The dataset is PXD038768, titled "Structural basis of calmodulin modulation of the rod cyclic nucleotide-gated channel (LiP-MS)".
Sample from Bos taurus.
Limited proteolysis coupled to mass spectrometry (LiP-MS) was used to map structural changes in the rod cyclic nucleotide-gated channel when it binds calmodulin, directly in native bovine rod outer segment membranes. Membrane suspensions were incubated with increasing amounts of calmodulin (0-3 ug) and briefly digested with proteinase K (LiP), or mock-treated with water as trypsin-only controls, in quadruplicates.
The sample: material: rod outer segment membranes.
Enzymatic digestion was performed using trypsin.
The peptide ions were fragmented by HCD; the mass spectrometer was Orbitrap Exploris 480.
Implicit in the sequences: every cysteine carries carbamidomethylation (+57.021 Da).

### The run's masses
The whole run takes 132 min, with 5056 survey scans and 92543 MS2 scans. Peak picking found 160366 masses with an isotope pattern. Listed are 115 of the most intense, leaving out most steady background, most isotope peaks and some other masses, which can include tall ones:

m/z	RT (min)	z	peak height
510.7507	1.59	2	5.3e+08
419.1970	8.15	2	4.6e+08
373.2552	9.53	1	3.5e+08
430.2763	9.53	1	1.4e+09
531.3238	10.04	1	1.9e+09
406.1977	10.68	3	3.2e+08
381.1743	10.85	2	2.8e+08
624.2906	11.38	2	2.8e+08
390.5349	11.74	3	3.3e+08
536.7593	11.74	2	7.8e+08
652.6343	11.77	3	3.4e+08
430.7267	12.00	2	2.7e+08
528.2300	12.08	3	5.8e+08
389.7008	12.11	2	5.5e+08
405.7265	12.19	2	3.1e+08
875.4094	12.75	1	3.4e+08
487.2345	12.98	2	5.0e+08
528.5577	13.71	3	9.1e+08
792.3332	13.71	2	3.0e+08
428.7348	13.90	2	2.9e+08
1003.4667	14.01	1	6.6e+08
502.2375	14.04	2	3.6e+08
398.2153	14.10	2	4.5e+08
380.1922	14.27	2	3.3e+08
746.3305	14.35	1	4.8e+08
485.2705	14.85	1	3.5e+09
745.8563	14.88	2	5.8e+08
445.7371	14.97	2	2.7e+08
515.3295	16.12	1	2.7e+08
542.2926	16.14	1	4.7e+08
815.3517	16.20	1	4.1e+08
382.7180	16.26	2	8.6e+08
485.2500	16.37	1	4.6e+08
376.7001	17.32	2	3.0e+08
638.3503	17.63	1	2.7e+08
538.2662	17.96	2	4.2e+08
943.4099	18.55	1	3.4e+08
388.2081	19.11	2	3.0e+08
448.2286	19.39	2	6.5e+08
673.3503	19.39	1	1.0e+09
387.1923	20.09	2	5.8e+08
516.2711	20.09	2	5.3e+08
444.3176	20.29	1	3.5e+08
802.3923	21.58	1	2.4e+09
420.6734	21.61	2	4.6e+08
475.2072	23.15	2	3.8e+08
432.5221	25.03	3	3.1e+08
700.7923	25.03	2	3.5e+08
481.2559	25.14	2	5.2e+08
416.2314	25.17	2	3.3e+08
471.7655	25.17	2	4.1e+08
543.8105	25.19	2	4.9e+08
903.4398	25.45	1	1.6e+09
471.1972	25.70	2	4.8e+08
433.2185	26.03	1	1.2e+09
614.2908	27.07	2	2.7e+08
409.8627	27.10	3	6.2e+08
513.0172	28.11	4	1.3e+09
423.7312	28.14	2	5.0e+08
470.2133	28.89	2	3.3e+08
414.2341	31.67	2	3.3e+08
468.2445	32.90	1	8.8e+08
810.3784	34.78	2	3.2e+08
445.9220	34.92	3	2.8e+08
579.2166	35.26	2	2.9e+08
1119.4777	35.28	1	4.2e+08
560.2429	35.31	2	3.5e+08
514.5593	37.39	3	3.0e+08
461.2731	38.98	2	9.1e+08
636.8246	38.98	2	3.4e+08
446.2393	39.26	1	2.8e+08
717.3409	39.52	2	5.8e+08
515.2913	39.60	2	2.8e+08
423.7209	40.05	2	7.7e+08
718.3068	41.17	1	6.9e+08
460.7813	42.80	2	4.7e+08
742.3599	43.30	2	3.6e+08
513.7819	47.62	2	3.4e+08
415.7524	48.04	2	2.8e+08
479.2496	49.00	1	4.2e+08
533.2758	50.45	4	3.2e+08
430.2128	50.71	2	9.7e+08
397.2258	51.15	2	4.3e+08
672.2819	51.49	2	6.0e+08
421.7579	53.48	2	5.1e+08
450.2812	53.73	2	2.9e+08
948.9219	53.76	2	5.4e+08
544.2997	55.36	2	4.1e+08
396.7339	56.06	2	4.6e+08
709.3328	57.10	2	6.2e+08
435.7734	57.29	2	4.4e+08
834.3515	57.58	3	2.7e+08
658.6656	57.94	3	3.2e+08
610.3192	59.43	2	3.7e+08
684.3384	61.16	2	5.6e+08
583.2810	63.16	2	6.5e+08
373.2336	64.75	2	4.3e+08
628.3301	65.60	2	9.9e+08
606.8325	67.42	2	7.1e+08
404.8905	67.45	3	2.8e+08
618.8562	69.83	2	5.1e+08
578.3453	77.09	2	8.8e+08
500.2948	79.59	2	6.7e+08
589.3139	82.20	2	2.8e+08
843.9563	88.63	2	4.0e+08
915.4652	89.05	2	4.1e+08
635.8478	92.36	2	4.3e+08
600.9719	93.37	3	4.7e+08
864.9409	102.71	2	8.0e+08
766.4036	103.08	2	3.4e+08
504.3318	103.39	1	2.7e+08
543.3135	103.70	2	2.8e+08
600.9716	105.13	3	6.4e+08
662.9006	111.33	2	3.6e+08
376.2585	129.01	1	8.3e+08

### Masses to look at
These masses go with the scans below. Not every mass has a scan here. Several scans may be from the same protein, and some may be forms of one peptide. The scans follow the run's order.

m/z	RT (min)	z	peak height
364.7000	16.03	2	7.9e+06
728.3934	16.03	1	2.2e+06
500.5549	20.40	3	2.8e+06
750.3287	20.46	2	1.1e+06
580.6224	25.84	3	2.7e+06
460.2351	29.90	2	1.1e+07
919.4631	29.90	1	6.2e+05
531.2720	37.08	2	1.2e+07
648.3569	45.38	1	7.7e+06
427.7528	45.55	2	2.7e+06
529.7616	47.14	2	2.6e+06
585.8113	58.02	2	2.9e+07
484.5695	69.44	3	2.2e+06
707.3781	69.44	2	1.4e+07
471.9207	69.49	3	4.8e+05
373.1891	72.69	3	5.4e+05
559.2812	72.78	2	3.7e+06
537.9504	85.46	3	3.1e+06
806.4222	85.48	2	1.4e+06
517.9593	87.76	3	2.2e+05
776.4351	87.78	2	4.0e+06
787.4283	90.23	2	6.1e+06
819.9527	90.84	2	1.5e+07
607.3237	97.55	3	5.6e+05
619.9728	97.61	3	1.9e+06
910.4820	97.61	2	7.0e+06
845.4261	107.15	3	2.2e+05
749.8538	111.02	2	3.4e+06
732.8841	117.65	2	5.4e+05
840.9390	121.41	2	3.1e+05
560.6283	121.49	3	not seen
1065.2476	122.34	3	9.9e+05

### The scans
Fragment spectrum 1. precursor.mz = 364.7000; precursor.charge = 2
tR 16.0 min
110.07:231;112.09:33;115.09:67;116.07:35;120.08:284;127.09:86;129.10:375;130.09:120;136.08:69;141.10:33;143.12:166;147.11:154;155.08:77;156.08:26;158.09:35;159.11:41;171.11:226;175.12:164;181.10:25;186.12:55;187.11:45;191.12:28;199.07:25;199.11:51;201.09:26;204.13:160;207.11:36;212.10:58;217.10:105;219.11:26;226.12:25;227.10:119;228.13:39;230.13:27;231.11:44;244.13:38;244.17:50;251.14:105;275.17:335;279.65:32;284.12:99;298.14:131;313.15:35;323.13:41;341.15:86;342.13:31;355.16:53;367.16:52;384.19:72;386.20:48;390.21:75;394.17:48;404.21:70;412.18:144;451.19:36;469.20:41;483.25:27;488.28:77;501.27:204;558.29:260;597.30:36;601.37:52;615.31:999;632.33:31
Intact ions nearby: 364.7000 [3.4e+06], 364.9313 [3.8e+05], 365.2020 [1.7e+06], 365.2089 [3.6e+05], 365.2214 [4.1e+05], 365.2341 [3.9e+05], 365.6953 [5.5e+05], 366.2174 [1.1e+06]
Fragment assignments: int. GP-CO = 127.09; y1-H2O = 129.10; y1-NH3 = 130.09; a2 = 143.12; y1 = 147.11; int. GP = 155.08; b2 = 171.11; y2-H2O = 186.12; y2-NH3 = 187.11; int. PE-CO = 199.11; int. EA = 201.09; y2 = 204.13; int. GGP = 212.10; int. PE = 227.10; b3 = 228.13; y5++ = 251.14; y3 = 275.17; y6++ = 279.65; int. GPE = 284.12; int. PEA = 298.14; int. GGPE = 341.15; int. GPEA = 355.16; y4-H2O = 386.20; y4 = 404.21; y5-H2O = 483.25; y5 = 501.27; y6 = 558.29; y7-H2O = 597.30; y7 = 615.31
Top hit: LGGPEAGK
Est. probability: 0.99
Lower-ranked matches: n/a
Protein: Heat shock protein beta-1 (HSPB1, Q3T149)

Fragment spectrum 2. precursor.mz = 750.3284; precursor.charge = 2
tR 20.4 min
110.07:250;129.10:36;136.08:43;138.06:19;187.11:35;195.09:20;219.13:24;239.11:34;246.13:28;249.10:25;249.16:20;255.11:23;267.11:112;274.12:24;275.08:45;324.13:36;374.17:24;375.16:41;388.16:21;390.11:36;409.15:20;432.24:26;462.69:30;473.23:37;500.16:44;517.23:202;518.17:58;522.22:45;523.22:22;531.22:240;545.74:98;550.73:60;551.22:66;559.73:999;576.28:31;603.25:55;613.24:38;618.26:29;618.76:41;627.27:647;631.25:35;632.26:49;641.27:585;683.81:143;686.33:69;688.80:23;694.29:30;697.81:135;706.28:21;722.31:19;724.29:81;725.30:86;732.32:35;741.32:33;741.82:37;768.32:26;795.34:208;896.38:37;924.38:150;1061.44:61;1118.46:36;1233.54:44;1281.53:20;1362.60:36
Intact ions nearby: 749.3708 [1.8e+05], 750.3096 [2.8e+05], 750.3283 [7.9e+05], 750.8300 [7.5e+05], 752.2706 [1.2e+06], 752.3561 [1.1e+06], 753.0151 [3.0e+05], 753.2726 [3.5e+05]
Fragment assignments: Imm-H = 110.07; Imm-Y = 136.08; int. HG = 195.09; y2 = 219.13; a2 = 239.11; b2-H2O = 249.10; b2 = 267.11; int. EHG = 324.13; b7++ = 462.69; b8-H2O++ = 522.22; b8++ = 531.22; b9-H2O++ = 550.73; b9-NH3++ = 551.22; b9++ = 559.73; y5 = 576.28; b10-H2O++ = 632.26; b10++ = 641.27; b11-H2O++ = 688.80; b11++ = 697.81; precursor-H2O++ = 741.32; precursor-NH3++ = 741.82; b6 = 795.34; a7 = 896.38; b7 = 924.38; b8 = 1061.44; b9 = 1118.46; y10 = 1233.54; b10 = 1281.53; y11 = 1362.60
Top hit: HEERQDEHGYIS
Est. probability: 0.99
Lower-ranked matches: n/a
Protein: Heat shock protein beta-1 (HSPB1, Q3T149)

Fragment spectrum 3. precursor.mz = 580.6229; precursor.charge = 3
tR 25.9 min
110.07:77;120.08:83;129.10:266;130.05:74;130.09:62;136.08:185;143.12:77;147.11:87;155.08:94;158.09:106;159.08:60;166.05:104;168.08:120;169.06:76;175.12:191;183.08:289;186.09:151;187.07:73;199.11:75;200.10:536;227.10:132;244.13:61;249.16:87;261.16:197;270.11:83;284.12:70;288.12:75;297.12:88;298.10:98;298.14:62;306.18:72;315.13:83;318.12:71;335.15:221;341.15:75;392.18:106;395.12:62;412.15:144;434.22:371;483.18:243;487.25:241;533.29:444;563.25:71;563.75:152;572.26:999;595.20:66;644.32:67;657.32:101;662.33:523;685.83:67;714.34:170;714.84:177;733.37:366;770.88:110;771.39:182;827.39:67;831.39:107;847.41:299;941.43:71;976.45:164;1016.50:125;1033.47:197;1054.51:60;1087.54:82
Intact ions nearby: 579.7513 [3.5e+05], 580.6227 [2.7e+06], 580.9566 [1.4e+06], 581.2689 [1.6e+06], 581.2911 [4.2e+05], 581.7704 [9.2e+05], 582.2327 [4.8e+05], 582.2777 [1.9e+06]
Fragment assignments: y1-H2O = 129.10; y1-NH3 = 130.09; y1 = 147.11; b2-NH3 = 183.08; b2 = 200.10; y4++ = 244.13; y2 = 261.16; int. GPE = 284.12; int. PEA = 298.14; int. PEN = 341.15; y4 = 487.25; y12++ = 657.32; y13++ = 685.83; y14++ = 714.34; y14++ iso1 = 714.84; y15++ = 770.88; y15++ iso1 = 771.39; y7 = 831.39; y9 = 1016.50; y10 = 1087.54
Top hit: AQLGGPEAGKSEQPENK
Est. probability: 0.99
Lower-ranked matches: n/a
Protein: Heat shock protein beta-1 (HSPB1, Q3T149)
Probably mixed in: QGENAEVVCR/2 at m/z 581.27, with y1 = 175.12; b2 = 186.09; b3 = 315.13; y2 = 335.15; y3 = 434.22; y4 = 533.29; y5 = 662.33; y6 = 733.37; b8 = 827.39; y7 = 847.41; y8 = 976.45; y9 = 1033.47

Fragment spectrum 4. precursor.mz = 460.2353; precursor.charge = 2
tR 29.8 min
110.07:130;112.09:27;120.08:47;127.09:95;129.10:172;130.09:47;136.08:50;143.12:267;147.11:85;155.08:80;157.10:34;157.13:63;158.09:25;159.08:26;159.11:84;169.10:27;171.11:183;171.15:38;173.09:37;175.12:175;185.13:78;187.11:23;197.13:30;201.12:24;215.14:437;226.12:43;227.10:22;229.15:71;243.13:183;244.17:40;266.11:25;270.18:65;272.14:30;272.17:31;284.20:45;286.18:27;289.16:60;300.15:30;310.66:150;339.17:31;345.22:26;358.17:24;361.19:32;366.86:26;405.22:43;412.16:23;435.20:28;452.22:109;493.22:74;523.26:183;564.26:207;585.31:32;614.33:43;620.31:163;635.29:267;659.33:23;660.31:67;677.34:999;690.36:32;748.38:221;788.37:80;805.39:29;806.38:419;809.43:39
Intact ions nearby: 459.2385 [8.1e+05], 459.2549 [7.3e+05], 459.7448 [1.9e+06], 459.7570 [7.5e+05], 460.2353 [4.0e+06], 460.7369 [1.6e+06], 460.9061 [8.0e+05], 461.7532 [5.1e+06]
Fragment assignments: Imm-R-NH3 = 112.09; int. GP-CO = 127.09; Imm-Y = 136.08; int. GP = 155.08; y1-NH3 = 158.09; int. PA = 169.10; y1 = 175.12; a2 = 215.14; int. GPA = 226.12; b2 = 243.13; y2-NH3 = 272.14; y2 = 289.16; b3 = 300.15; y5++ = 310.66; y6++ = 339.17; y3-NH3 = 435.20; y3 = 452.22; y4 = 523.26; y5 = 620.31; y6-NH3 = 660.31; y6 = 677.34; y7-H2O = 788.37; y7 = 806.38
Top hit: IEGPAYNR
Est. probability: 0.99
Lower-ranked matches: n/a
Protein: Heat shock protein beta-1 (HSPB1, Q3T149)

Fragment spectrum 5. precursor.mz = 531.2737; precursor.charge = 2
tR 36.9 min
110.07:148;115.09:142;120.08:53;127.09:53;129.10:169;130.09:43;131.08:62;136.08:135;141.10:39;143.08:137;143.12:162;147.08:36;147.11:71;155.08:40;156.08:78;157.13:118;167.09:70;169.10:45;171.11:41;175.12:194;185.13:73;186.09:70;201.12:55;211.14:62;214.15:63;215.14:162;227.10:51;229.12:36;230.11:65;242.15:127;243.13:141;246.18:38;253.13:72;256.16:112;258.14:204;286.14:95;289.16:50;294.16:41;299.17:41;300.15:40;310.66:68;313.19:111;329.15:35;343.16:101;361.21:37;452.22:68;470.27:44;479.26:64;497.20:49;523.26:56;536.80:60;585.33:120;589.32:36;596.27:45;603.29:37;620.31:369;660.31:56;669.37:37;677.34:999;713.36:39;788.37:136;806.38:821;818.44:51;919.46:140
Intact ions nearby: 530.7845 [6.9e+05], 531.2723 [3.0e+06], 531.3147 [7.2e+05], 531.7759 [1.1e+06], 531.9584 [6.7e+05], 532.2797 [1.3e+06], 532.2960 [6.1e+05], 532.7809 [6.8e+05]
Compared with scan 4, the neutral mass is about 142.08 Da heavier. The peaks in common include scan 4's y1, y2, y3, y4, y5, y5++, y6 and y7.
Fragment assignments: a2 = 115.09; int. GP-CO = 127.09; Imm-Y = 136.08; int. PA-CO = 141.10; b2 = 143.08; int. GP = 155.08; int. AI-CO = 157.13; int. PA = 169.10; y1 = 175.12; int. AI = 185.13; int. IE-CO = 215.14; int. IE = 243.13; b3 = 256.16; y2 = 289.16; int. IEG = 300.15; y5++ = 310.66; y3 = 452.22; y4 = 523.26; y5-NH3 = 603.29; y5 = 620.31; y6-NH3 = 660.31; y6 = 677.34; y7-H2O = 788.37; y7 = 806.38; y8 = 919.46
Top hit: AAIEGPAYNR
Est. probability: 0.99
Lower-ranked matches: n/a
Protein: Heat shock protein beta-1 (HSPB1, Q3T149)

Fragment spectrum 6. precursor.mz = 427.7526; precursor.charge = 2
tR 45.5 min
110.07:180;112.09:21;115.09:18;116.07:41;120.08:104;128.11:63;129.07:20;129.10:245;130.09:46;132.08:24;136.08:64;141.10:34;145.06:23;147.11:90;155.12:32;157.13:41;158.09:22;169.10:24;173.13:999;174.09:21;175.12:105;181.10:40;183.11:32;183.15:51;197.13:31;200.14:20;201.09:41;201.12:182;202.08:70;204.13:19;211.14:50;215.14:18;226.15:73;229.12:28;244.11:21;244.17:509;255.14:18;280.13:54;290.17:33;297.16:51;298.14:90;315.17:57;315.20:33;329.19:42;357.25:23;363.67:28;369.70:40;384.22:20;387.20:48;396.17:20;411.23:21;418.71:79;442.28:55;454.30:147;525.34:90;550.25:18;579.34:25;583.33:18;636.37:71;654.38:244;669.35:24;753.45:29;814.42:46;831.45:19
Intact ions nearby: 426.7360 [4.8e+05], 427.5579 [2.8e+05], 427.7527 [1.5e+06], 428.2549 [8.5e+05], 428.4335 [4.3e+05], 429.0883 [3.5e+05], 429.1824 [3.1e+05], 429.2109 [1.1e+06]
Fragment assignments: y1-H2O = 129.10; y1-NH3 = 130.09; int. AP-CO = 141.10; y1 = 147.11; int. AP = 169.10; a2 = 173.13; b2-H2O = 183.11; int. PL-CO = 183.15; int. EA = 201.09; b2 = 201.12; int. PL = 211.14; y2-H2O = 226.15; int. VE = 229.12; y2 = 244.17; int. EAP-H2O = 280.13; int. EAP = 298.14; y3 = 357.25; int. EAPL = 411.23; y4 = 454.30; y5 = 525.34; y6-H2O = 636.37; y6 = 654.38; y7 = 753.45
Top hit: TVEAPLPK
Est. probability: 0.99
Lower-ranked matches: n/a
Protein: Heat shock protein beta-1 (HSPB1, Q3T149)

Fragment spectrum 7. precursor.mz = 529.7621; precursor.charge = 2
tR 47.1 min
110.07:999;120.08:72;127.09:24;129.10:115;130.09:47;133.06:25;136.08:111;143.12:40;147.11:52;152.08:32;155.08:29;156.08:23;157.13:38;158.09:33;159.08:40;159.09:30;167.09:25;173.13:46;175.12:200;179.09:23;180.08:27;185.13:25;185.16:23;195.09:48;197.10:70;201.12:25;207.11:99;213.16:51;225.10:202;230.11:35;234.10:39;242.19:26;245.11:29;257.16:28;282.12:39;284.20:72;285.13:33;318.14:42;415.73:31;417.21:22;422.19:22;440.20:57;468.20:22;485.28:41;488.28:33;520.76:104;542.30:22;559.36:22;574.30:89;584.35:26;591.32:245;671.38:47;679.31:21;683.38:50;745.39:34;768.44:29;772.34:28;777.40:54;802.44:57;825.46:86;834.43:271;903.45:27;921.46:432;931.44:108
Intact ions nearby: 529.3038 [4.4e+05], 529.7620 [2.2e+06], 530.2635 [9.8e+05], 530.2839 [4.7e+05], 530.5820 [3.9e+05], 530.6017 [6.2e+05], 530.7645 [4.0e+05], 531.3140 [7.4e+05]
Fragment assignments: Imm-H = 110.07; int. PG-CO = 127.09; Imm-Y = 136.08; int. PG = 155.08; y1-NH3 = 158.09; Imm-W = 159.09; y1 = 175.12; a2 = 197.10; b2 = 225.10; y2-NH3 = 257.16; b3 = 282.12; int. PGY = 318.14; int. PGYV = 417.21; a4 = 440.20; b4 = 468.20; precursor-H2O++ = 520.76; y5-NH3 = 574.30; y5 = 591.32; y6 = 777.40; y7 = 834.43; y8-H2O = 903.45; y8 = 921.46
Top hit: HSGWPGYVR
Est. probability: 0.99
Lower-ranked matches: n/a
Protein: Heat shock protein beta-1 (HSPB1, Q3T149)

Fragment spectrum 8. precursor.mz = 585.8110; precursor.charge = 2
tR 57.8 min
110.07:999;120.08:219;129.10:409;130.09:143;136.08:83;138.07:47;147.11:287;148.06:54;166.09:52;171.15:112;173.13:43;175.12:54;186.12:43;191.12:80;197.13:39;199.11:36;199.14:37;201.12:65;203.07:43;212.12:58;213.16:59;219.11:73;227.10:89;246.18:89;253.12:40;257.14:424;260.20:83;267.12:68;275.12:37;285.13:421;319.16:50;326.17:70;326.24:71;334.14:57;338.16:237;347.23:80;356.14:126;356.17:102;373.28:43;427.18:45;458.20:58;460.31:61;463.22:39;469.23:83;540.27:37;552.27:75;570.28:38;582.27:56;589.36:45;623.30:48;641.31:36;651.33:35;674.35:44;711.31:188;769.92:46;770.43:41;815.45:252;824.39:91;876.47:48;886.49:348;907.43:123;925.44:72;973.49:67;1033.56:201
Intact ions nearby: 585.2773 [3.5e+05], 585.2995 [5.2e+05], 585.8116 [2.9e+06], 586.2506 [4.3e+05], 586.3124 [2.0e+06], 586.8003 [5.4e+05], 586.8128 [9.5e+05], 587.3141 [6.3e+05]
Fragment assignments: Imm-H = 110.07; Imm-F = 120.08; y1-H2O = 129.10; y1-NH3 = 130.09; y1 = 147.11; int. TV-CO = 173.13; int. FA-CO = 191.12; int. PE-CO = 199.11; int. TV = 201.12; int. FA = 219.11; int. PE = 227.10; y2 = 246.18; a2 = 257.14; b2 = 285.13; b3-H2O = 338.16; y3 = 347.23; int. PEE = 356.14; b3 = 356.17; int. APEE = 427.18; y4 = 460.31; b8++ = 463.22; int. PEEL = 469.23; int. PEELT = 570.28; b5 = 582.27; y5 = 589.36; b6 = 711.31; y7 = 815.45; b7 = 824.39; y8 = 886.49; b8-H2O = 907.43; b8 = 925.44; y9 = 1033.56
Top hit: HFAPEELTVK
Est. probability: 0.99
Lower-ranked matches: n/a
Protein: Heat shock protein beta-1 (HSPB1, Q3T149)

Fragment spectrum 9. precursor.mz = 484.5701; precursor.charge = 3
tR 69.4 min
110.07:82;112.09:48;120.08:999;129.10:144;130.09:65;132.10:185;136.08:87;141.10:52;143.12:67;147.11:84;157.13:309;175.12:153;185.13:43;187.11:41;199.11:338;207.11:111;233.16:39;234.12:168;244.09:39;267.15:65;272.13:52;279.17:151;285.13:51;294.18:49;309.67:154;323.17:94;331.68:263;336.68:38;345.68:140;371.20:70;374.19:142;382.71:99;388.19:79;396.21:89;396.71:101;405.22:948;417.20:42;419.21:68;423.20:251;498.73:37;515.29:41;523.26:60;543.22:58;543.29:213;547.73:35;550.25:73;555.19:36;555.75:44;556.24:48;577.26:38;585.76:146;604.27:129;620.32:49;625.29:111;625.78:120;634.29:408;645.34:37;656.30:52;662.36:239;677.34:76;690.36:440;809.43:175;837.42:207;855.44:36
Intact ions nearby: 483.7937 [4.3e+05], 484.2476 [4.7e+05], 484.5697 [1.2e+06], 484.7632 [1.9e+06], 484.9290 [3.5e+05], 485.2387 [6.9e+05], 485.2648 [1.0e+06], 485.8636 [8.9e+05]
Against scan 5, the neutral mass is about 390.16 Da heavier. Recurring here: that scan's y1, y4, y5 and y6.
Fragment assignments: Imm-R-NH3 = 112.09; Imm-Y = 136.08; a2 = 157.13; y1 = 175.12; b2 = 185.13; y2-NH3 = 272.13; y12+++ = 423.20; y4 = 523.26; y10++ = 550.25; y11-NH3++ = 577.26; y11++ = 585.76; y5 = 620.32; y12-H2O++ = 625.29; y12-NH3++ = 625.78; y12++ = 634.29; y6 = 677.34
Top hit: ALPAAAIEGPAYNR + a calcium ion in place of two protons (+37.947 Da) (site open)
Est. probability: 0.90
Lower-ranked matches: n/a
Protein: Heat shock protein beta-1 (HSPB1, Q3T149)

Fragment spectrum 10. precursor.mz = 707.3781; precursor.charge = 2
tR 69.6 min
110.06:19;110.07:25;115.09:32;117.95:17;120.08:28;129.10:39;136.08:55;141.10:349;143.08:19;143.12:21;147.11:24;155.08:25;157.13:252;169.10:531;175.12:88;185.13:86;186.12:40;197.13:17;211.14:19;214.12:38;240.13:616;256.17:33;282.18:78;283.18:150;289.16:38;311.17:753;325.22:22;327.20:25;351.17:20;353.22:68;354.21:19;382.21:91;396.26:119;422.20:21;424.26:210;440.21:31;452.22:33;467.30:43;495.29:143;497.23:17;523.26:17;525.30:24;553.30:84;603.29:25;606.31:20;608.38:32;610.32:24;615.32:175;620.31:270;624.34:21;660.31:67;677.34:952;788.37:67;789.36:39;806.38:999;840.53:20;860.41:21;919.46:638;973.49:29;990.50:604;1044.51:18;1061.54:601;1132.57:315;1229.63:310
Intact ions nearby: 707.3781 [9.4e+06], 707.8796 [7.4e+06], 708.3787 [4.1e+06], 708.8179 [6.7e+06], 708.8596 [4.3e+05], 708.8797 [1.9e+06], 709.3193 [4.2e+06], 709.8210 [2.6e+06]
Relative to scan 9, this peptide measures about 37.95 Da lighter. The peaks in common include scan 9's b2, y1, y4, y5 and y6. Shifted by that mass, divided by the ion's charge: that scan's y12++ to 615.32.
Fragment assignments: int. AA-CO = 115.09; Imm-Y = 136.08; int. PA-CO = 141.10; int. AA = 143.08; int. GP = 155.08; a2 = 157.13; int. PA = 169.10; y1 = 175.12; b2 = 185.13; int. LP = 211.14; int. AAA = 214.12; int. PAA = 240.13; int. AAI = 256.17; b3 = 282.18; y2 = 289.16; int. PAAA = 311.17; a4 = 325.22; int. AAAI = 327.20; b4 = 353.22; a5 = 396.26; b5 = 424.26; y3 = 452.22; a6 = 467.30; b6 = 495.29; y4 = 523.26; int. PAAAIE = 553.30; y5-NH3 = 603.29; y12-H2O++ = 606.31; b7 = 608.38; y12++ = 615.32; y5 = 620.31; y6-NH3 = 660.31; y6 = 677.34; y7-H2O = 788.37; y7-NH3 = 789.36; y7 = 806.38; y8 = 919.46; y9 = 990.50; y10-NH3 = 1044.51; y10 = 1061.54; y11 = 1132.57; y12 = 1229.63
Top hit: ALPAAAIEGPAYNR
Est. probability: 0.99
Lower-ranked matches: n/a
Protein: Heat shock protein beta-1 (HSPB1, Q3T149)

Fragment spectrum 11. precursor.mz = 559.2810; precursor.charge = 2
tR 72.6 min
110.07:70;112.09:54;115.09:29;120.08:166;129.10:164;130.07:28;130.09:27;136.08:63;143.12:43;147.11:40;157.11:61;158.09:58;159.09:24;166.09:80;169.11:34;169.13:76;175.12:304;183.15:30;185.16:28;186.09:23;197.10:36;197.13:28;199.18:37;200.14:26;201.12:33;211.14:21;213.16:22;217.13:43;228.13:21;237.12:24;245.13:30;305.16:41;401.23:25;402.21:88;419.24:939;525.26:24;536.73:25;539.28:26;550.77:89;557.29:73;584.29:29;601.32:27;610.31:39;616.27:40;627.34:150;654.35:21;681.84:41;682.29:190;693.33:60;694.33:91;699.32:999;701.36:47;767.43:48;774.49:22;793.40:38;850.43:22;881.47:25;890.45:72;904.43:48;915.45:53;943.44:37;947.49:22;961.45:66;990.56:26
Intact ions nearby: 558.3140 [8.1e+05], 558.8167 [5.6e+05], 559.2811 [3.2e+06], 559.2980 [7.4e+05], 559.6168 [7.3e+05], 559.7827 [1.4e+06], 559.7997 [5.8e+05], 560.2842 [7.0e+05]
Fragment assignments: Imm-R-NH3 = 112.09; Imm-F = 120.08; y1-H2O = 157.11; y1-NH3 = 158.09; Imm-W = 159.09; y1 = 175.12; b2-NH3 = 197.10; int. PF-CO = 217.13; int. PF = 245.13; y2-NH3 = 305.16; y3-H2O = 401.23; y3-NH3 = 402.21; y3 = 419.24; precursor-NH3++ = 550.77; b5 = 584.29; b6-NH3 = 682.29; b6 = 699.32; y7 = 904.43; a8 = 915.45; b8 = 943.44; y8 = 961.45
Top hit: RGPSWDPFR
Est. probability: 0.99
Lower-ranked matches: n/a
Protein: Heat shock protein beta-1 (HSPB1, Q3T149)

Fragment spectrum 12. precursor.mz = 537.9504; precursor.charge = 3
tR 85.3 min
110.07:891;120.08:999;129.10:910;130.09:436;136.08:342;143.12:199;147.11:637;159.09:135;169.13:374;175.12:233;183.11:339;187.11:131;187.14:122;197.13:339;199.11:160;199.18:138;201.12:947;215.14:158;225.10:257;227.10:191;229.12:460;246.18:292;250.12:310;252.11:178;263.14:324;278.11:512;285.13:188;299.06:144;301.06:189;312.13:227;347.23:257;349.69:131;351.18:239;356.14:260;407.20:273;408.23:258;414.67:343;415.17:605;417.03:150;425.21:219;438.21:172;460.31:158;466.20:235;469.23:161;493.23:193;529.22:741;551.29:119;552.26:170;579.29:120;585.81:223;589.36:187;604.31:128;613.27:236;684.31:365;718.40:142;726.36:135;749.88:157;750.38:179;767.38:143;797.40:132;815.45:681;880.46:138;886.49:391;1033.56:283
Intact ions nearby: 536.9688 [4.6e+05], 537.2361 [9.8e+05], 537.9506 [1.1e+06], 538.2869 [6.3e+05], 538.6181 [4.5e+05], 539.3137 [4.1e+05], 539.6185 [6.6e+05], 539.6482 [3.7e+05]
Relative to scan 8, the neutral mass is about 441.22 Da heavier. The peaks in common include that scan's y1, y2, y3, y4, y5, y7, y8 and y9. Shifted by that mass: scan 8's b2 to 726.36 (b6 here), b3 to 797.40 (b7 here).
Fragment assignments: Imm-H = 110.07; Imm-F = 120.08; y1-H2O = 129.10; y1-NH3 = 130.09; y1 = 147.11; int. LT-CO = 187.14; int. LT-H2O = 197.13; int. PE-CO = 199.11; a2 = 201.12; int. LT = 215.14; int. PE = 227.10; b2 = 229.12; y2 = 246.18; int. NH = 252.11; int. HF = 285.13; y3 = 347.23; int. VNH = 351.18; int. PEE = 356.14; y7++ = 408.23; y4 = 460.31; int. DVNH = 466.20; int. PEEL = 469.23; a5 = 551.29; b5 = 579.29; y10++ = 585.81; y5 = 589.36; y6 = 718.40; b6 = 726.36; y13++ = 749.88; y13++ iso1 = 750.38; b7 = 797.40; y7 = 815.45; y8 = 886.49; y9 = 1033.56
Top hit: LDVNHFAPEELTVK
Est. probability: 0.99
Lower-ranked matches: n/a
Protein: Heat shock protein beta-1 (HSPB1, Q3T149)

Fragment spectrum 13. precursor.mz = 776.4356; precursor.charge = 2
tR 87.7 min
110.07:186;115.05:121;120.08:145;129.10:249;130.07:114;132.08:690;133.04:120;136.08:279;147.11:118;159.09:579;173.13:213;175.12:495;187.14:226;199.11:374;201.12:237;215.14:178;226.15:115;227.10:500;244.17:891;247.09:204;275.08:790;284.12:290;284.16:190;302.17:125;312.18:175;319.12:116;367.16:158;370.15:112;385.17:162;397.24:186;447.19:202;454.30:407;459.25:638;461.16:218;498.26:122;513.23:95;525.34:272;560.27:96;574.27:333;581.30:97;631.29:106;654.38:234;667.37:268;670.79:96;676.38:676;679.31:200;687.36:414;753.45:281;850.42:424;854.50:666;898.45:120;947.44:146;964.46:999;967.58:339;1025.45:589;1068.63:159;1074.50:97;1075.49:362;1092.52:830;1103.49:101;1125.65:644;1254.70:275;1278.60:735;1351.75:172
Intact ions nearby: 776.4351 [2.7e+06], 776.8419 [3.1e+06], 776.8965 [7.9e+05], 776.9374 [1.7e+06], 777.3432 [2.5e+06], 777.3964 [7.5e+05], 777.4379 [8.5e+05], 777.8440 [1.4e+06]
Compared with scan 6, this peptide measures about 697.37 Da heavier. The peaks in common include scan 6's y1, y2, y4, y5, y6 and y7.
Fragment assignments: y1-H2O = 129.10; y1 = 147.11; a2 = 173.13; b2 = 201.12; y2-H2O = 226.15; y2 = 244.17; int. PEG = 284.12; int. PEGT = 385.17; y4 = 454.30; int. PEGTL = 498.26; y5 = 525.34; y6 = 654.38; y13-H2O++ = 667.37; y13++ = 676.38; y7 = 753.45; y8 = 854.50; y9 = 967.58; y10 = 1068.63; y11 = 1125.65; y12 = 1254.70; y13 = 1351.75
Top hit: LSPEGTLTVEAPLPK
Est. probability: 0.99
Lower-ranked matches: n/a
Protein: Heat shock protein beta-1 (HSPB1, Q3T149)

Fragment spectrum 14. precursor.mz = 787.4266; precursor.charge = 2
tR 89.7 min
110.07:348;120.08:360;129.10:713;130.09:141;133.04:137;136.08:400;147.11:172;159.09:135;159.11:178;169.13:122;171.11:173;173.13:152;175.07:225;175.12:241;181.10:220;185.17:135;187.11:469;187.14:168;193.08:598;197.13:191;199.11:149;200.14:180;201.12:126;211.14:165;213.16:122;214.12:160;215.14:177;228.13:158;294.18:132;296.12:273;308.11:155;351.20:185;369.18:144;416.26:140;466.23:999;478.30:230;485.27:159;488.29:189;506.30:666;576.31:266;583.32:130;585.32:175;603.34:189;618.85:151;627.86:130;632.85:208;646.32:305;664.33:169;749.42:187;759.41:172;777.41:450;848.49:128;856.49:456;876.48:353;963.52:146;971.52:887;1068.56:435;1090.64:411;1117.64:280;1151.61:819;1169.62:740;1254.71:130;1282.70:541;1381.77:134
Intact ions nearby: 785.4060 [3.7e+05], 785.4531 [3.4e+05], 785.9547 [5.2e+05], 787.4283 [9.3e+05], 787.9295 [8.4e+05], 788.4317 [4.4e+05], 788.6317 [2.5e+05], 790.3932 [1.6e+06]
Fragment assignments: Imm-Y = 136.08; y2-H2O = 175.07; y2 = 193.08; int. PPGV = 351.20; int. PGVD = 369.18; int. PPGVD = 466.23; a4 = 478.30; b4-H2O = 488.29; b4 = 506.30; b11-H2O++ = 576.31; b11++ = 585.32; b12-H2O++ = 632.85; b8 = 856.49; b9 = 971.52; b11-H2O = 1151.61; b11 = 1169.62; a12 = 1254.71; b12 = 1282.70; b13 = 1381.77
Top hit: KYTLPPGVDPTLVSS
Est. probability: 0.98
Lower-ranked matches: n/a
Protein: Heat shock protein beta-1 (HSPB1, Q3T149)

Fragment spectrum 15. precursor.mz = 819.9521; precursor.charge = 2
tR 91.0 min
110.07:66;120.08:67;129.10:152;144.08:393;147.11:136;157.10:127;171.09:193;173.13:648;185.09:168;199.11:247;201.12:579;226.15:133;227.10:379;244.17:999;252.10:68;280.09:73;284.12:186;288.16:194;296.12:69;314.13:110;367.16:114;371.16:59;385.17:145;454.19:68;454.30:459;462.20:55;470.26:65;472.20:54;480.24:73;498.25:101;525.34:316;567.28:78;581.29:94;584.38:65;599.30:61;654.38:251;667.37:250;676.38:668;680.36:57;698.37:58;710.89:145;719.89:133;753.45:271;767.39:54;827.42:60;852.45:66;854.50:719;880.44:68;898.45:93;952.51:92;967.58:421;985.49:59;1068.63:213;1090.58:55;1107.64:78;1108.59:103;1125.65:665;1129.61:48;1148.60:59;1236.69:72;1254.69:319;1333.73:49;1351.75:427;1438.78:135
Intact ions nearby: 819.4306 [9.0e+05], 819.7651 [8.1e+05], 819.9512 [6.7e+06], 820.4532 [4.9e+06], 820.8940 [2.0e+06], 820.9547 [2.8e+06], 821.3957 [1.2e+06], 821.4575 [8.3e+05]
Against scan 13, this peptide measures about 87.03 Da heavier. The peaks in common include that scan's y7, y8, y9, y10, y11, y12, y13 and y13++. Shifted by that mass: that scan's b2 to 288.16 (b3 here).
Fragment assignments: y1-H2O = 129.10; y1 = 147.11; int. SP-CO = 157.10; a2 = 173.13; int. SP = 185.09; int. PE-CO = 199.11; b2 = 201.12; y2-H2O = 226.15; int. PE = 227.10; y2 = 244.17; int. PEG = 284.12; b3 = 288.16; int. SPE-H2O = 296.12; int. SPE = 314.13; int. SPEG = 371.16; int. PEGT = 385.17; y4 = 454.30; int. PEGTL = 498.25; y5 = 525.34; int. PEGTLT = 599.30; y6 = 654.38; y13-H2O++ = 667.37; y13++ = 676.38; y14-H2O++ = 710.89; y14++ = 719.89; y7 = 753.45; b8-H2O = 767.39; y8 = 854.50; y9 = 967.58; y10 = 1068.63; y11-H2O = 1107.64; y11 = 1125.65; y12-H2O = 1236.69; y12 = 1254.69; y13-H2O = 1333.73; y13 = 1351.75; y14 = 1438.78
Top hit: SLSPEGTLTVEAPLPK
Est. probability: 0.99
Lower-ranked matches: n/a
Protein: Heat shock protein beta-1 (HSPB1, Q3T149)

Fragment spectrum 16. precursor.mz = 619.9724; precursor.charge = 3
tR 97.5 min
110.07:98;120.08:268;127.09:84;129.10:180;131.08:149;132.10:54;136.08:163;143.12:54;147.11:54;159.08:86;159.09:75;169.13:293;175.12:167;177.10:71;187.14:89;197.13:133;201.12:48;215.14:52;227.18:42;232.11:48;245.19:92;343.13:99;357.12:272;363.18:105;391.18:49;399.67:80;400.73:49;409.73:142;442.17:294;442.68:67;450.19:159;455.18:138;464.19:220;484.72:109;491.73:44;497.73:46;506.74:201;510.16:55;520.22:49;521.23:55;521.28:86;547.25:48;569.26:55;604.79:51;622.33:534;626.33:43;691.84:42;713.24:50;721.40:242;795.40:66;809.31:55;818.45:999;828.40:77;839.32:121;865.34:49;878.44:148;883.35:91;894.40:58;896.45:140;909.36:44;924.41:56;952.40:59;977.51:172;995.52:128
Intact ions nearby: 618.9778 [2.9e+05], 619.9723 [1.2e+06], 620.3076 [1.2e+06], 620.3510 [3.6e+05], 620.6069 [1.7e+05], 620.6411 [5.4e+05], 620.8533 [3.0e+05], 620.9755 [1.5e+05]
Fragment assignments: Imm-F = 120.08; a2 = 131.08; b2 = 159.08; y1 = 175.12; y7-H2O++ = 400.73; y7++ = 409.73; y4 = 521.28; y5 = 622.33; b7 = 713.24; y6 = 721.40; y7 = 818.45; b9-H2O = 909.36
Top hit: SATQSAEITIPVTFQAR plus a calcium ion in place of two protons (+37.947 Da), site not determined
Est. probability: 0.40
Lower-ranked matches: something else (0.60)
Protein: Heat shock protein beta-1 (HSPB1, Q3T149), if the peptide is right

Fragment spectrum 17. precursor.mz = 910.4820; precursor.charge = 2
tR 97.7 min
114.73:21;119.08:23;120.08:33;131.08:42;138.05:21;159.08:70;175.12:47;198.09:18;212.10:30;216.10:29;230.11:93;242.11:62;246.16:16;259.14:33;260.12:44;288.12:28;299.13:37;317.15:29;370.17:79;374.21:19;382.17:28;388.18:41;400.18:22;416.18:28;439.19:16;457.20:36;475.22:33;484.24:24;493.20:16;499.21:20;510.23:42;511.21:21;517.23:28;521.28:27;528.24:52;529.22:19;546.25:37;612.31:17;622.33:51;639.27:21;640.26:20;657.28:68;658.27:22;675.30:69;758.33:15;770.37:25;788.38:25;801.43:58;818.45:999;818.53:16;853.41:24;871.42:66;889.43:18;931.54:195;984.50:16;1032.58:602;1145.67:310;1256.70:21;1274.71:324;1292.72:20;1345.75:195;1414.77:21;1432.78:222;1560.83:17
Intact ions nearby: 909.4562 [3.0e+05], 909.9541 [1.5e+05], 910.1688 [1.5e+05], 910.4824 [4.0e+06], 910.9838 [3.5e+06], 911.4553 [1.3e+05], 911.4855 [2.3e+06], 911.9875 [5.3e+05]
Fragment assignments: Imm-F = 120.08; a2 = 131.08; b2 = 159.08; y1 = 175.12; int. QS-H2O = 198.09; int. TQ-H2O = 212.10; int. QS = 216.10; int. TQ = 230.11; b3-H2O = 242.11; y2 = 246.16; b3 = 260.12; int. SAE = 288.12; int. TQS-H2O = 299.13; int. TQS = 317.15; b4-H2O = 370.17; y3 = 374.21; b4 = 388.18; int. QSAE = 416.18; b5-H2O = 457.20; b5 = 475.22; y4 = 521.28; b6-H2O = 528.24; b6 = 546.25; y5 = 622.33; b7-H2O = 657.28; b7-NH3 = 658.27; b7 = 675.30; b8-H2O = 770.37; b8 = 788.38; y7-NH3 = 801.43; y7 = 818.45; b9-H2O = 871.42; b9 = 889.43; y8 = 931.54; b10-H2O = 984.50; y9 = 1032.58; y10 = 1145.67; y11-H2O = 1256.70; y11 = 1274.71; y12 = 1345.75; y13-H2O = 1414.77; y13 = 1432.78; y14 = 1560.83
Top hit: SATQSAEITIPVTFQAR
Est. probability: 0.99
Lower-ranked matches: n/a
Protein: Heat shock protein beta-1 (HSPB1, Q3T149)

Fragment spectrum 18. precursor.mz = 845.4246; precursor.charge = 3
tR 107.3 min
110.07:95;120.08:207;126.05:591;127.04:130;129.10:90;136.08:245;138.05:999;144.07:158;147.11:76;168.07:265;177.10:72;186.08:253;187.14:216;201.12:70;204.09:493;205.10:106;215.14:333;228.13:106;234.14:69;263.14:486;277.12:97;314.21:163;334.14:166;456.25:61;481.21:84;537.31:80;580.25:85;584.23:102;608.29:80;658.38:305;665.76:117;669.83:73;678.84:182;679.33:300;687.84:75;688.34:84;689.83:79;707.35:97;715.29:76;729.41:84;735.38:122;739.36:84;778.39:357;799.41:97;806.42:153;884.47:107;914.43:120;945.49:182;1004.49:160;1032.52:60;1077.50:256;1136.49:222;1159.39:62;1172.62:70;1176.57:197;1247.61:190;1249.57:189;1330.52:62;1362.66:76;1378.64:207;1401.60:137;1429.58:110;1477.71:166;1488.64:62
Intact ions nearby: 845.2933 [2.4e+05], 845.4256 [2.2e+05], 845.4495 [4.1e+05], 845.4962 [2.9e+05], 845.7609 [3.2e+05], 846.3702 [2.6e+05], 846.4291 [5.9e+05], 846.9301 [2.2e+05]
Fragment assignments: y1-H2O = 129.10; Imm-Y = 136.08; y1 = 147.11; y4-NH3++ = 215.14; y2 = 234.14; y6 = 658.38; y7 = 729.41; y9 = 945.49; b9 = 1136.49; y11 = 1172.62; b10 = 1249.57; b11 = 1362.66
Top hit: YTQLREDDDLLNLTDAPDIVSK
Est. probability: 0.90
Lower-ranked matches: n/a
Protein: Rhophilin-2 (RHPN2, A4FUC9)

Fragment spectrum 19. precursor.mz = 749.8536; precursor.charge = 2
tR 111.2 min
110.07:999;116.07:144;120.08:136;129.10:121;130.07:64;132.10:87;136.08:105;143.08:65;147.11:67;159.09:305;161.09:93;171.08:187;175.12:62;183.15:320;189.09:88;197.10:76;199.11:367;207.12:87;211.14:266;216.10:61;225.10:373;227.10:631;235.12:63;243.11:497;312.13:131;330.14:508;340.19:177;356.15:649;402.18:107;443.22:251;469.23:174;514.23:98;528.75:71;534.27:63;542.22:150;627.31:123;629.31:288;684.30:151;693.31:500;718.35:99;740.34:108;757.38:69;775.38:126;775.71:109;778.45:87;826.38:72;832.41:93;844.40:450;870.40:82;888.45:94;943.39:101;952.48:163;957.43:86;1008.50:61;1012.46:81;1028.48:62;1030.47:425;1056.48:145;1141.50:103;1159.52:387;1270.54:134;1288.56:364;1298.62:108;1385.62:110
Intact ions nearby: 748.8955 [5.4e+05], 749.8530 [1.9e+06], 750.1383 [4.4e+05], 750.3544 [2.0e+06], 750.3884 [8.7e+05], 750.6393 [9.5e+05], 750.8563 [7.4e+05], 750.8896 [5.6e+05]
Fragment assignments: Imm-H = 110.07; Imm-W = 159.09; a2 = 183.15; int. PE-CO = 199.11; b2 = 211.14; int. SQ = 216.10; y2-H2O = 225.10; int. PE = 227.10; y2 = 243.11; y3-H2O = 312.13; y3 = 330.14; b3 = 340.19; int. PEE = 356.15; int. WSQ = 402.18; y4 = 443.22; b4 = 469.23; int. PEEW = 542.22; y5 = 629.31; y11-H2O++ = 684.30; y11++ = 693.31; y6-NH3 = 740.34; y7-H2O = 826.38; y7 = 844.40; b7 = 870.40; y8-H2O = 1012.46; a8 = 1028.48; y8 = 1030.47; b8 = 1056.48; y9-H2O = 1141.50; y9 = 1159.52; y10-H2O = 1270.54; y10 = 1288.56; y11 = 1385.62
Top hit: LPEEWSQWLSHS
Est. probability: 0.99
Lower-ranked matches: n/a
Protein: Heat shock protein beta-1 (HSPB1, Q3T149)

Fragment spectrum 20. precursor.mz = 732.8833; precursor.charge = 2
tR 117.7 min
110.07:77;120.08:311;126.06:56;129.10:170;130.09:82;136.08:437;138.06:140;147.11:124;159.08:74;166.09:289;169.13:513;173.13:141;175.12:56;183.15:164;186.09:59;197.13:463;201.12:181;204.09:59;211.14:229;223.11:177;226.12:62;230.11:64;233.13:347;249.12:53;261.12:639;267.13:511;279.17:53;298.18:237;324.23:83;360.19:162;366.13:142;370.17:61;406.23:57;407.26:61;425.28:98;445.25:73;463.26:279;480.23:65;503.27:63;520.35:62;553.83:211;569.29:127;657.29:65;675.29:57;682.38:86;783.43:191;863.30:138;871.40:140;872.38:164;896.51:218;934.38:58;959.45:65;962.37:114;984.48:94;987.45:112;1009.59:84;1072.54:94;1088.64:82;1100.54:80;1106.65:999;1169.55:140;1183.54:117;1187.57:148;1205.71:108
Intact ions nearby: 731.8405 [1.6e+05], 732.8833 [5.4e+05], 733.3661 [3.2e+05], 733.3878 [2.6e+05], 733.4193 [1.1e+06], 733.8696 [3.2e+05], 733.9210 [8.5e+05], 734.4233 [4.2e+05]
Compared with scan 17, the neutral mass is about 355.20 Da lighter. Shared peaks include that scan's b2 and b7. Shifted by that mass: that scan's y4 to 166.09 (y1 here), y5 to 267.13 (y2 here), y7 to 463.26 (y4 here).
Fragment assignments: Imm-F = 120.08; b2 = 159.08; y1 = 166.09; y2-H2O = 249.12; y2 = 267.13; int. PVT = 298.18; b4-H2O = 370.17; int. ITIP = 425.28; y4-H2O = 445.25; y4 = 463.26; b7-H2O = 657.29; b7 = 675.29
Top hit: SATQSAEITIPVTF
Est. probability: 0.90
Lower-ranked matches: n/a
Protein: Heat shock protein beta-1 (HSPB1, Q3T149)

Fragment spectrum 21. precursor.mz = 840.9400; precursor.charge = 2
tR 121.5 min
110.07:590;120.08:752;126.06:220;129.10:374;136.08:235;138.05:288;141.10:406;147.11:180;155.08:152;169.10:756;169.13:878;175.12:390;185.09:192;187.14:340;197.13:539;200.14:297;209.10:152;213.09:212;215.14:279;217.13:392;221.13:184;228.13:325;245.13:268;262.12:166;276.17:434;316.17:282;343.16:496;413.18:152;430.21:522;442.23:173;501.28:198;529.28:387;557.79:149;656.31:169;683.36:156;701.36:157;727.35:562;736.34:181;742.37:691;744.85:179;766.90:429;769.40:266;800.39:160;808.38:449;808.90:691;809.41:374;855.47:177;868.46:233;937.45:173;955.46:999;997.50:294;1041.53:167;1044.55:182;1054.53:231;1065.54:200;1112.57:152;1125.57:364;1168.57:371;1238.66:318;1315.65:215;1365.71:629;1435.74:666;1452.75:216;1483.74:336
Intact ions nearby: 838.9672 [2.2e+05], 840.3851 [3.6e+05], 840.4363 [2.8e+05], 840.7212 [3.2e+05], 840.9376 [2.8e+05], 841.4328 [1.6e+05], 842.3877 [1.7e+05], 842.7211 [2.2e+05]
Fragment assignments: Imm-H = 110.07; y1 = 175.12; a2 = 200.14; b2 = 228.13; b3 = 343.16; b4 = 442.23; y6 = 656.31; b6 = 683.36; y7 = 769.40; y8 = 868.46; y9 = 997.50; y10 = 1125.57; y11 = 1238.66; y13-NH3 = 1435.74; y13 = 1452.75
Top hit: NIDVLQEVLSAAHDR at M+1
Est. probability: 0.99
Lower-ranked matches: n/a
Protein: Rhophilin-2 (RHPN2, A4FUC9)

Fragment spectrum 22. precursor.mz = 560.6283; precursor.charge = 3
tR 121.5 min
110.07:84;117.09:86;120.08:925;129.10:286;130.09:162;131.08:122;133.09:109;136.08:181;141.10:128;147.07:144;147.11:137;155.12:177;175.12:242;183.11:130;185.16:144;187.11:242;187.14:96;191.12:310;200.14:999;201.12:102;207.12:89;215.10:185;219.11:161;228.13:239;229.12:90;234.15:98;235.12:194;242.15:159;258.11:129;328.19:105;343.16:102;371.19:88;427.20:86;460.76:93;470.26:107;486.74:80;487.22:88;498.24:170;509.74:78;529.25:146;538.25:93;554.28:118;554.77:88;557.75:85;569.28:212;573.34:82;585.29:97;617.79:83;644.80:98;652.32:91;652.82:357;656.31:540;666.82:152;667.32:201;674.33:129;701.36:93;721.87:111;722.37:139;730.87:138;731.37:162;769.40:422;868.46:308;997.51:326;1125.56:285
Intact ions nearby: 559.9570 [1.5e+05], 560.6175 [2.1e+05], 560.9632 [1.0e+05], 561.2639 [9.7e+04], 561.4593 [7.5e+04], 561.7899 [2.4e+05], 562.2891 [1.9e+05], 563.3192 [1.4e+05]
Fragment assignments: Imm-H = 110.07; y1 = 175.12; a2 = 200.14; b2 = 228.13; int. IDV = 328.19; b3 = 343.16; int. LQE = 371.19; y3 = 427.20; int. VLQE = 470.26; y4 = 498.24; y10-H2O++ = 554.28; y10-NH3++ = 554.77; y5 = 569.28; y6 = 656.31; y7 = 769.40; y8 = 868.46; y9 = 997.51; y10 = 1125.56
Top hit: NIDVLQEVLSAAHDR
Est. probability: 0.99
Lower-ranked matches: n/a
Protein: Rhophilin-2 (RHPN2, A4FUC9)

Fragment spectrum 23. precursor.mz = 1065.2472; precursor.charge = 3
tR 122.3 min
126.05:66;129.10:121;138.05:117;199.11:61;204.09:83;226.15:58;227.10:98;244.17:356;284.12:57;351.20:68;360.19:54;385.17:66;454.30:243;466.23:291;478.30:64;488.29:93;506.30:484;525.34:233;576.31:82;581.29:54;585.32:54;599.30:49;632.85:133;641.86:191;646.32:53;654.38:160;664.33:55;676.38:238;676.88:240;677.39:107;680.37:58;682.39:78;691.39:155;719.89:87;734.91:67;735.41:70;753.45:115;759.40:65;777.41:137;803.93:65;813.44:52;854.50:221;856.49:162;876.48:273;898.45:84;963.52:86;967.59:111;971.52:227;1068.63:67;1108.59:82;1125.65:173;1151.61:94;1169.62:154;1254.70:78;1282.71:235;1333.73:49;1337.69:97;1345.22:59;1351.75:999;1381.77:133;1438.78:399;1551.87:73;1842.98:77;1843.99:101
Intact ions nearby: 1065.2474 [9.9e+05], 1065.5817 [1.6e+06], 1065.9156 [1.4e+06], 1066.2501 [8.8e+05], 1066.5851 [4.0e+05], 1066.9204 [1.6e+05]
Against scan 15, the neutral mass is about 1554.83 Da heavier. Shared peaks include scan 15's y9, y10, y11, y12, y13, y13++, y14 and y14++. Moved by the same mass: scan 15's b3 to 1842.98 (b18 here).
Fragment assignments: y1-H2O = 129.10; int. PT = 199.11; y2-H2O = 226.15; int. PE = 227.10; y2 = 244.17; int. PEG = 284.12; int. PPGV = 351.20; int. PEGT = 385.17; y4 = 454.30; int. PPGVD = 466.23; a4 = 478.30; b4-H2O = 488.29; b4 = 506.30; y5 = 525.34; b11-H2O++ = 576.31; b11++ = 585.32; int. PEGTLT = 599.30; b12-H2O++ = 632.85; b12++ = 641.86; y6 = 654.38; y13++ = 676.38; y13++ iso1 = 676.88; b6-H2O = 682.39; b13++ = 691.39; y14++ = 719.89; b14++ = 734.91; b14++ iso1 = 735.41; y7 = 753.45; y8 = 854.50; b8 = 856.49; y9 = 967.59; b9 = 971.52; y10 = 1068.63; y11 = 1125.65; b11-H2O = 1151.61; b11 = 1169.62; y12 = 1254.70; b12 = 1282.71; y13-H2O = 1333.73; y13 = 1351.75; b13 = 1381.77; y14 = 1438.78; y15 = 1551.87; b18 = 1842.98; b18 iso1 = 1843.99
Top hit: KYTLPPGVDPTLVSSSLSPEGTLTVEAPLPK
Est. probability: 0.99
Lower-ranked matches: n/a
Protein: Heat shock protein beta-1 (HSPB1, Q3T149)

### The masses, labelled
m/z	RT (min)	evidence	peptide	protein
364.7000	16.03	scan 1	LGGPEAGK	HSPB1
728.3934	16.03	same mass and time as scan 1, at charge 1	LGGPEAGK	HSPB1
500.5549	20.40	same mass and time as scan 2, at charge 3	HEERQDEHGYIS	HSPB1
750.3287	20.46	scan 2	HEERQDEHGYIS	HSPB1
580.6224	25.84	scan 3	AQLGGPEAGKSEQPENK	HSPB1
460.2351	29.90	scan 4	IEGPAYNR	HSPB1
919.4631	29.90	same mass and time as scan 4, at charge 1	IEGPAYNR	HSPB1
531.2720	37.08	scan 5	AAIEGPAYNR	HSPB1
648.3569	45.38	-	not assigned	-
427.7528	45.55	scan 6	TVEAPLPK	HSPB1
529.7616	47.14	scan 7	HSGWPGYVR	HSPB1
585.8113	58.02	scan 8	HFAPEELTVK	HSPB1
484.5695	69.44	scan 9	ALPAAAIEGPAYNR and a calcium ion in place of two protons (+37.947 Da), position not fixed by the fragments	HSPB1
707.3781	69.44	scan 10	ALPAAAIEGPAYNR	HSPB1
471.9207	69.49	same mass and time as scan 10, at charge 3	ALPAAAIEGPAYNR	HSPB1
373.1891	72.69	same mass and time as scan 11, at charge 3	RGPSWDPFR	HSPB1
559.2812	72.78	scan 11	RGPSWDPFR	HSPB1
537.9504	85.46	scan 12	LDVNHFAPEELTVK	HSPB1
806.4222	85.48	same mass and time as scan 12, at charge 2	LDVNHFAPEELTVK	HSPB1
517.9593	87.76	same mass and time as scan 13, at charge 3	LSPEGTLTVEAPLPK	HSPB1
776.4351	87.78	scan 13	LSPEGTLTVEAPLPK	HSPB1
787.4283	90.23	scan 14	KYTLPPGVDPTLVSS	HSPB1
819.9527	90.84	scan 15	SLSPEGTLTVEAPLPK	HSPB1
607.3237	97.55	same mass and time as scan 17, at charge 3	SATQSAEITIPVTFQAR	HSPB1
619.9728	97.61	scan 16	SATQSAEITIPVTFQAR with a calcium ion in place of two protons (+37.947 Da); the site is not settled (only a guess)	HSPB1, if the peptide is right
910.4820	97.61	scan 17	SATQSAEITIPVTFQAR	HSPB1
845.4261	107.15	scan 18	YTQLREDDDLLNLTDAPDIVSK	RHPN2
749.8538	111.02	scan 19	LPEEWSQWLSHS	HSPB1
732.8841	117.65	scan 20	SATQSAEITIPVTF	HSPB1
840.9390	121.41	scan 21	NIDVLQEVLSAAHDR at M+1	RHPN2
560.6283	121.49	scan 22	NIDVLQEVLSAAHDR	RHPN2
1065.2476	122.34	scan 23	KYTLPPGVDPTLVSSSLSPEGTLTVEAPLPK	HSPB1

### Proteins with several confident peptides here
- Scans 1, 2, 3, 4, 5, 6, 7, 8, 9, 10, 11, 12, 13, 14, 15, 17, 19, 20 and 23: 18 peptides of Heat shock protein beta-1 (HSPB1, Q3T149). These scans cover residues 12-20, 39-71, 95-108, 120-131 and 137-201 of its 201 residues. Scan 16 may belong here too.
- Scans 18, 21 and 22: 2 peptides of Rhophilin-2 (RHPN2, A4FUC9). These scans cover residues 435-449 and 454-475 of its 686 residues.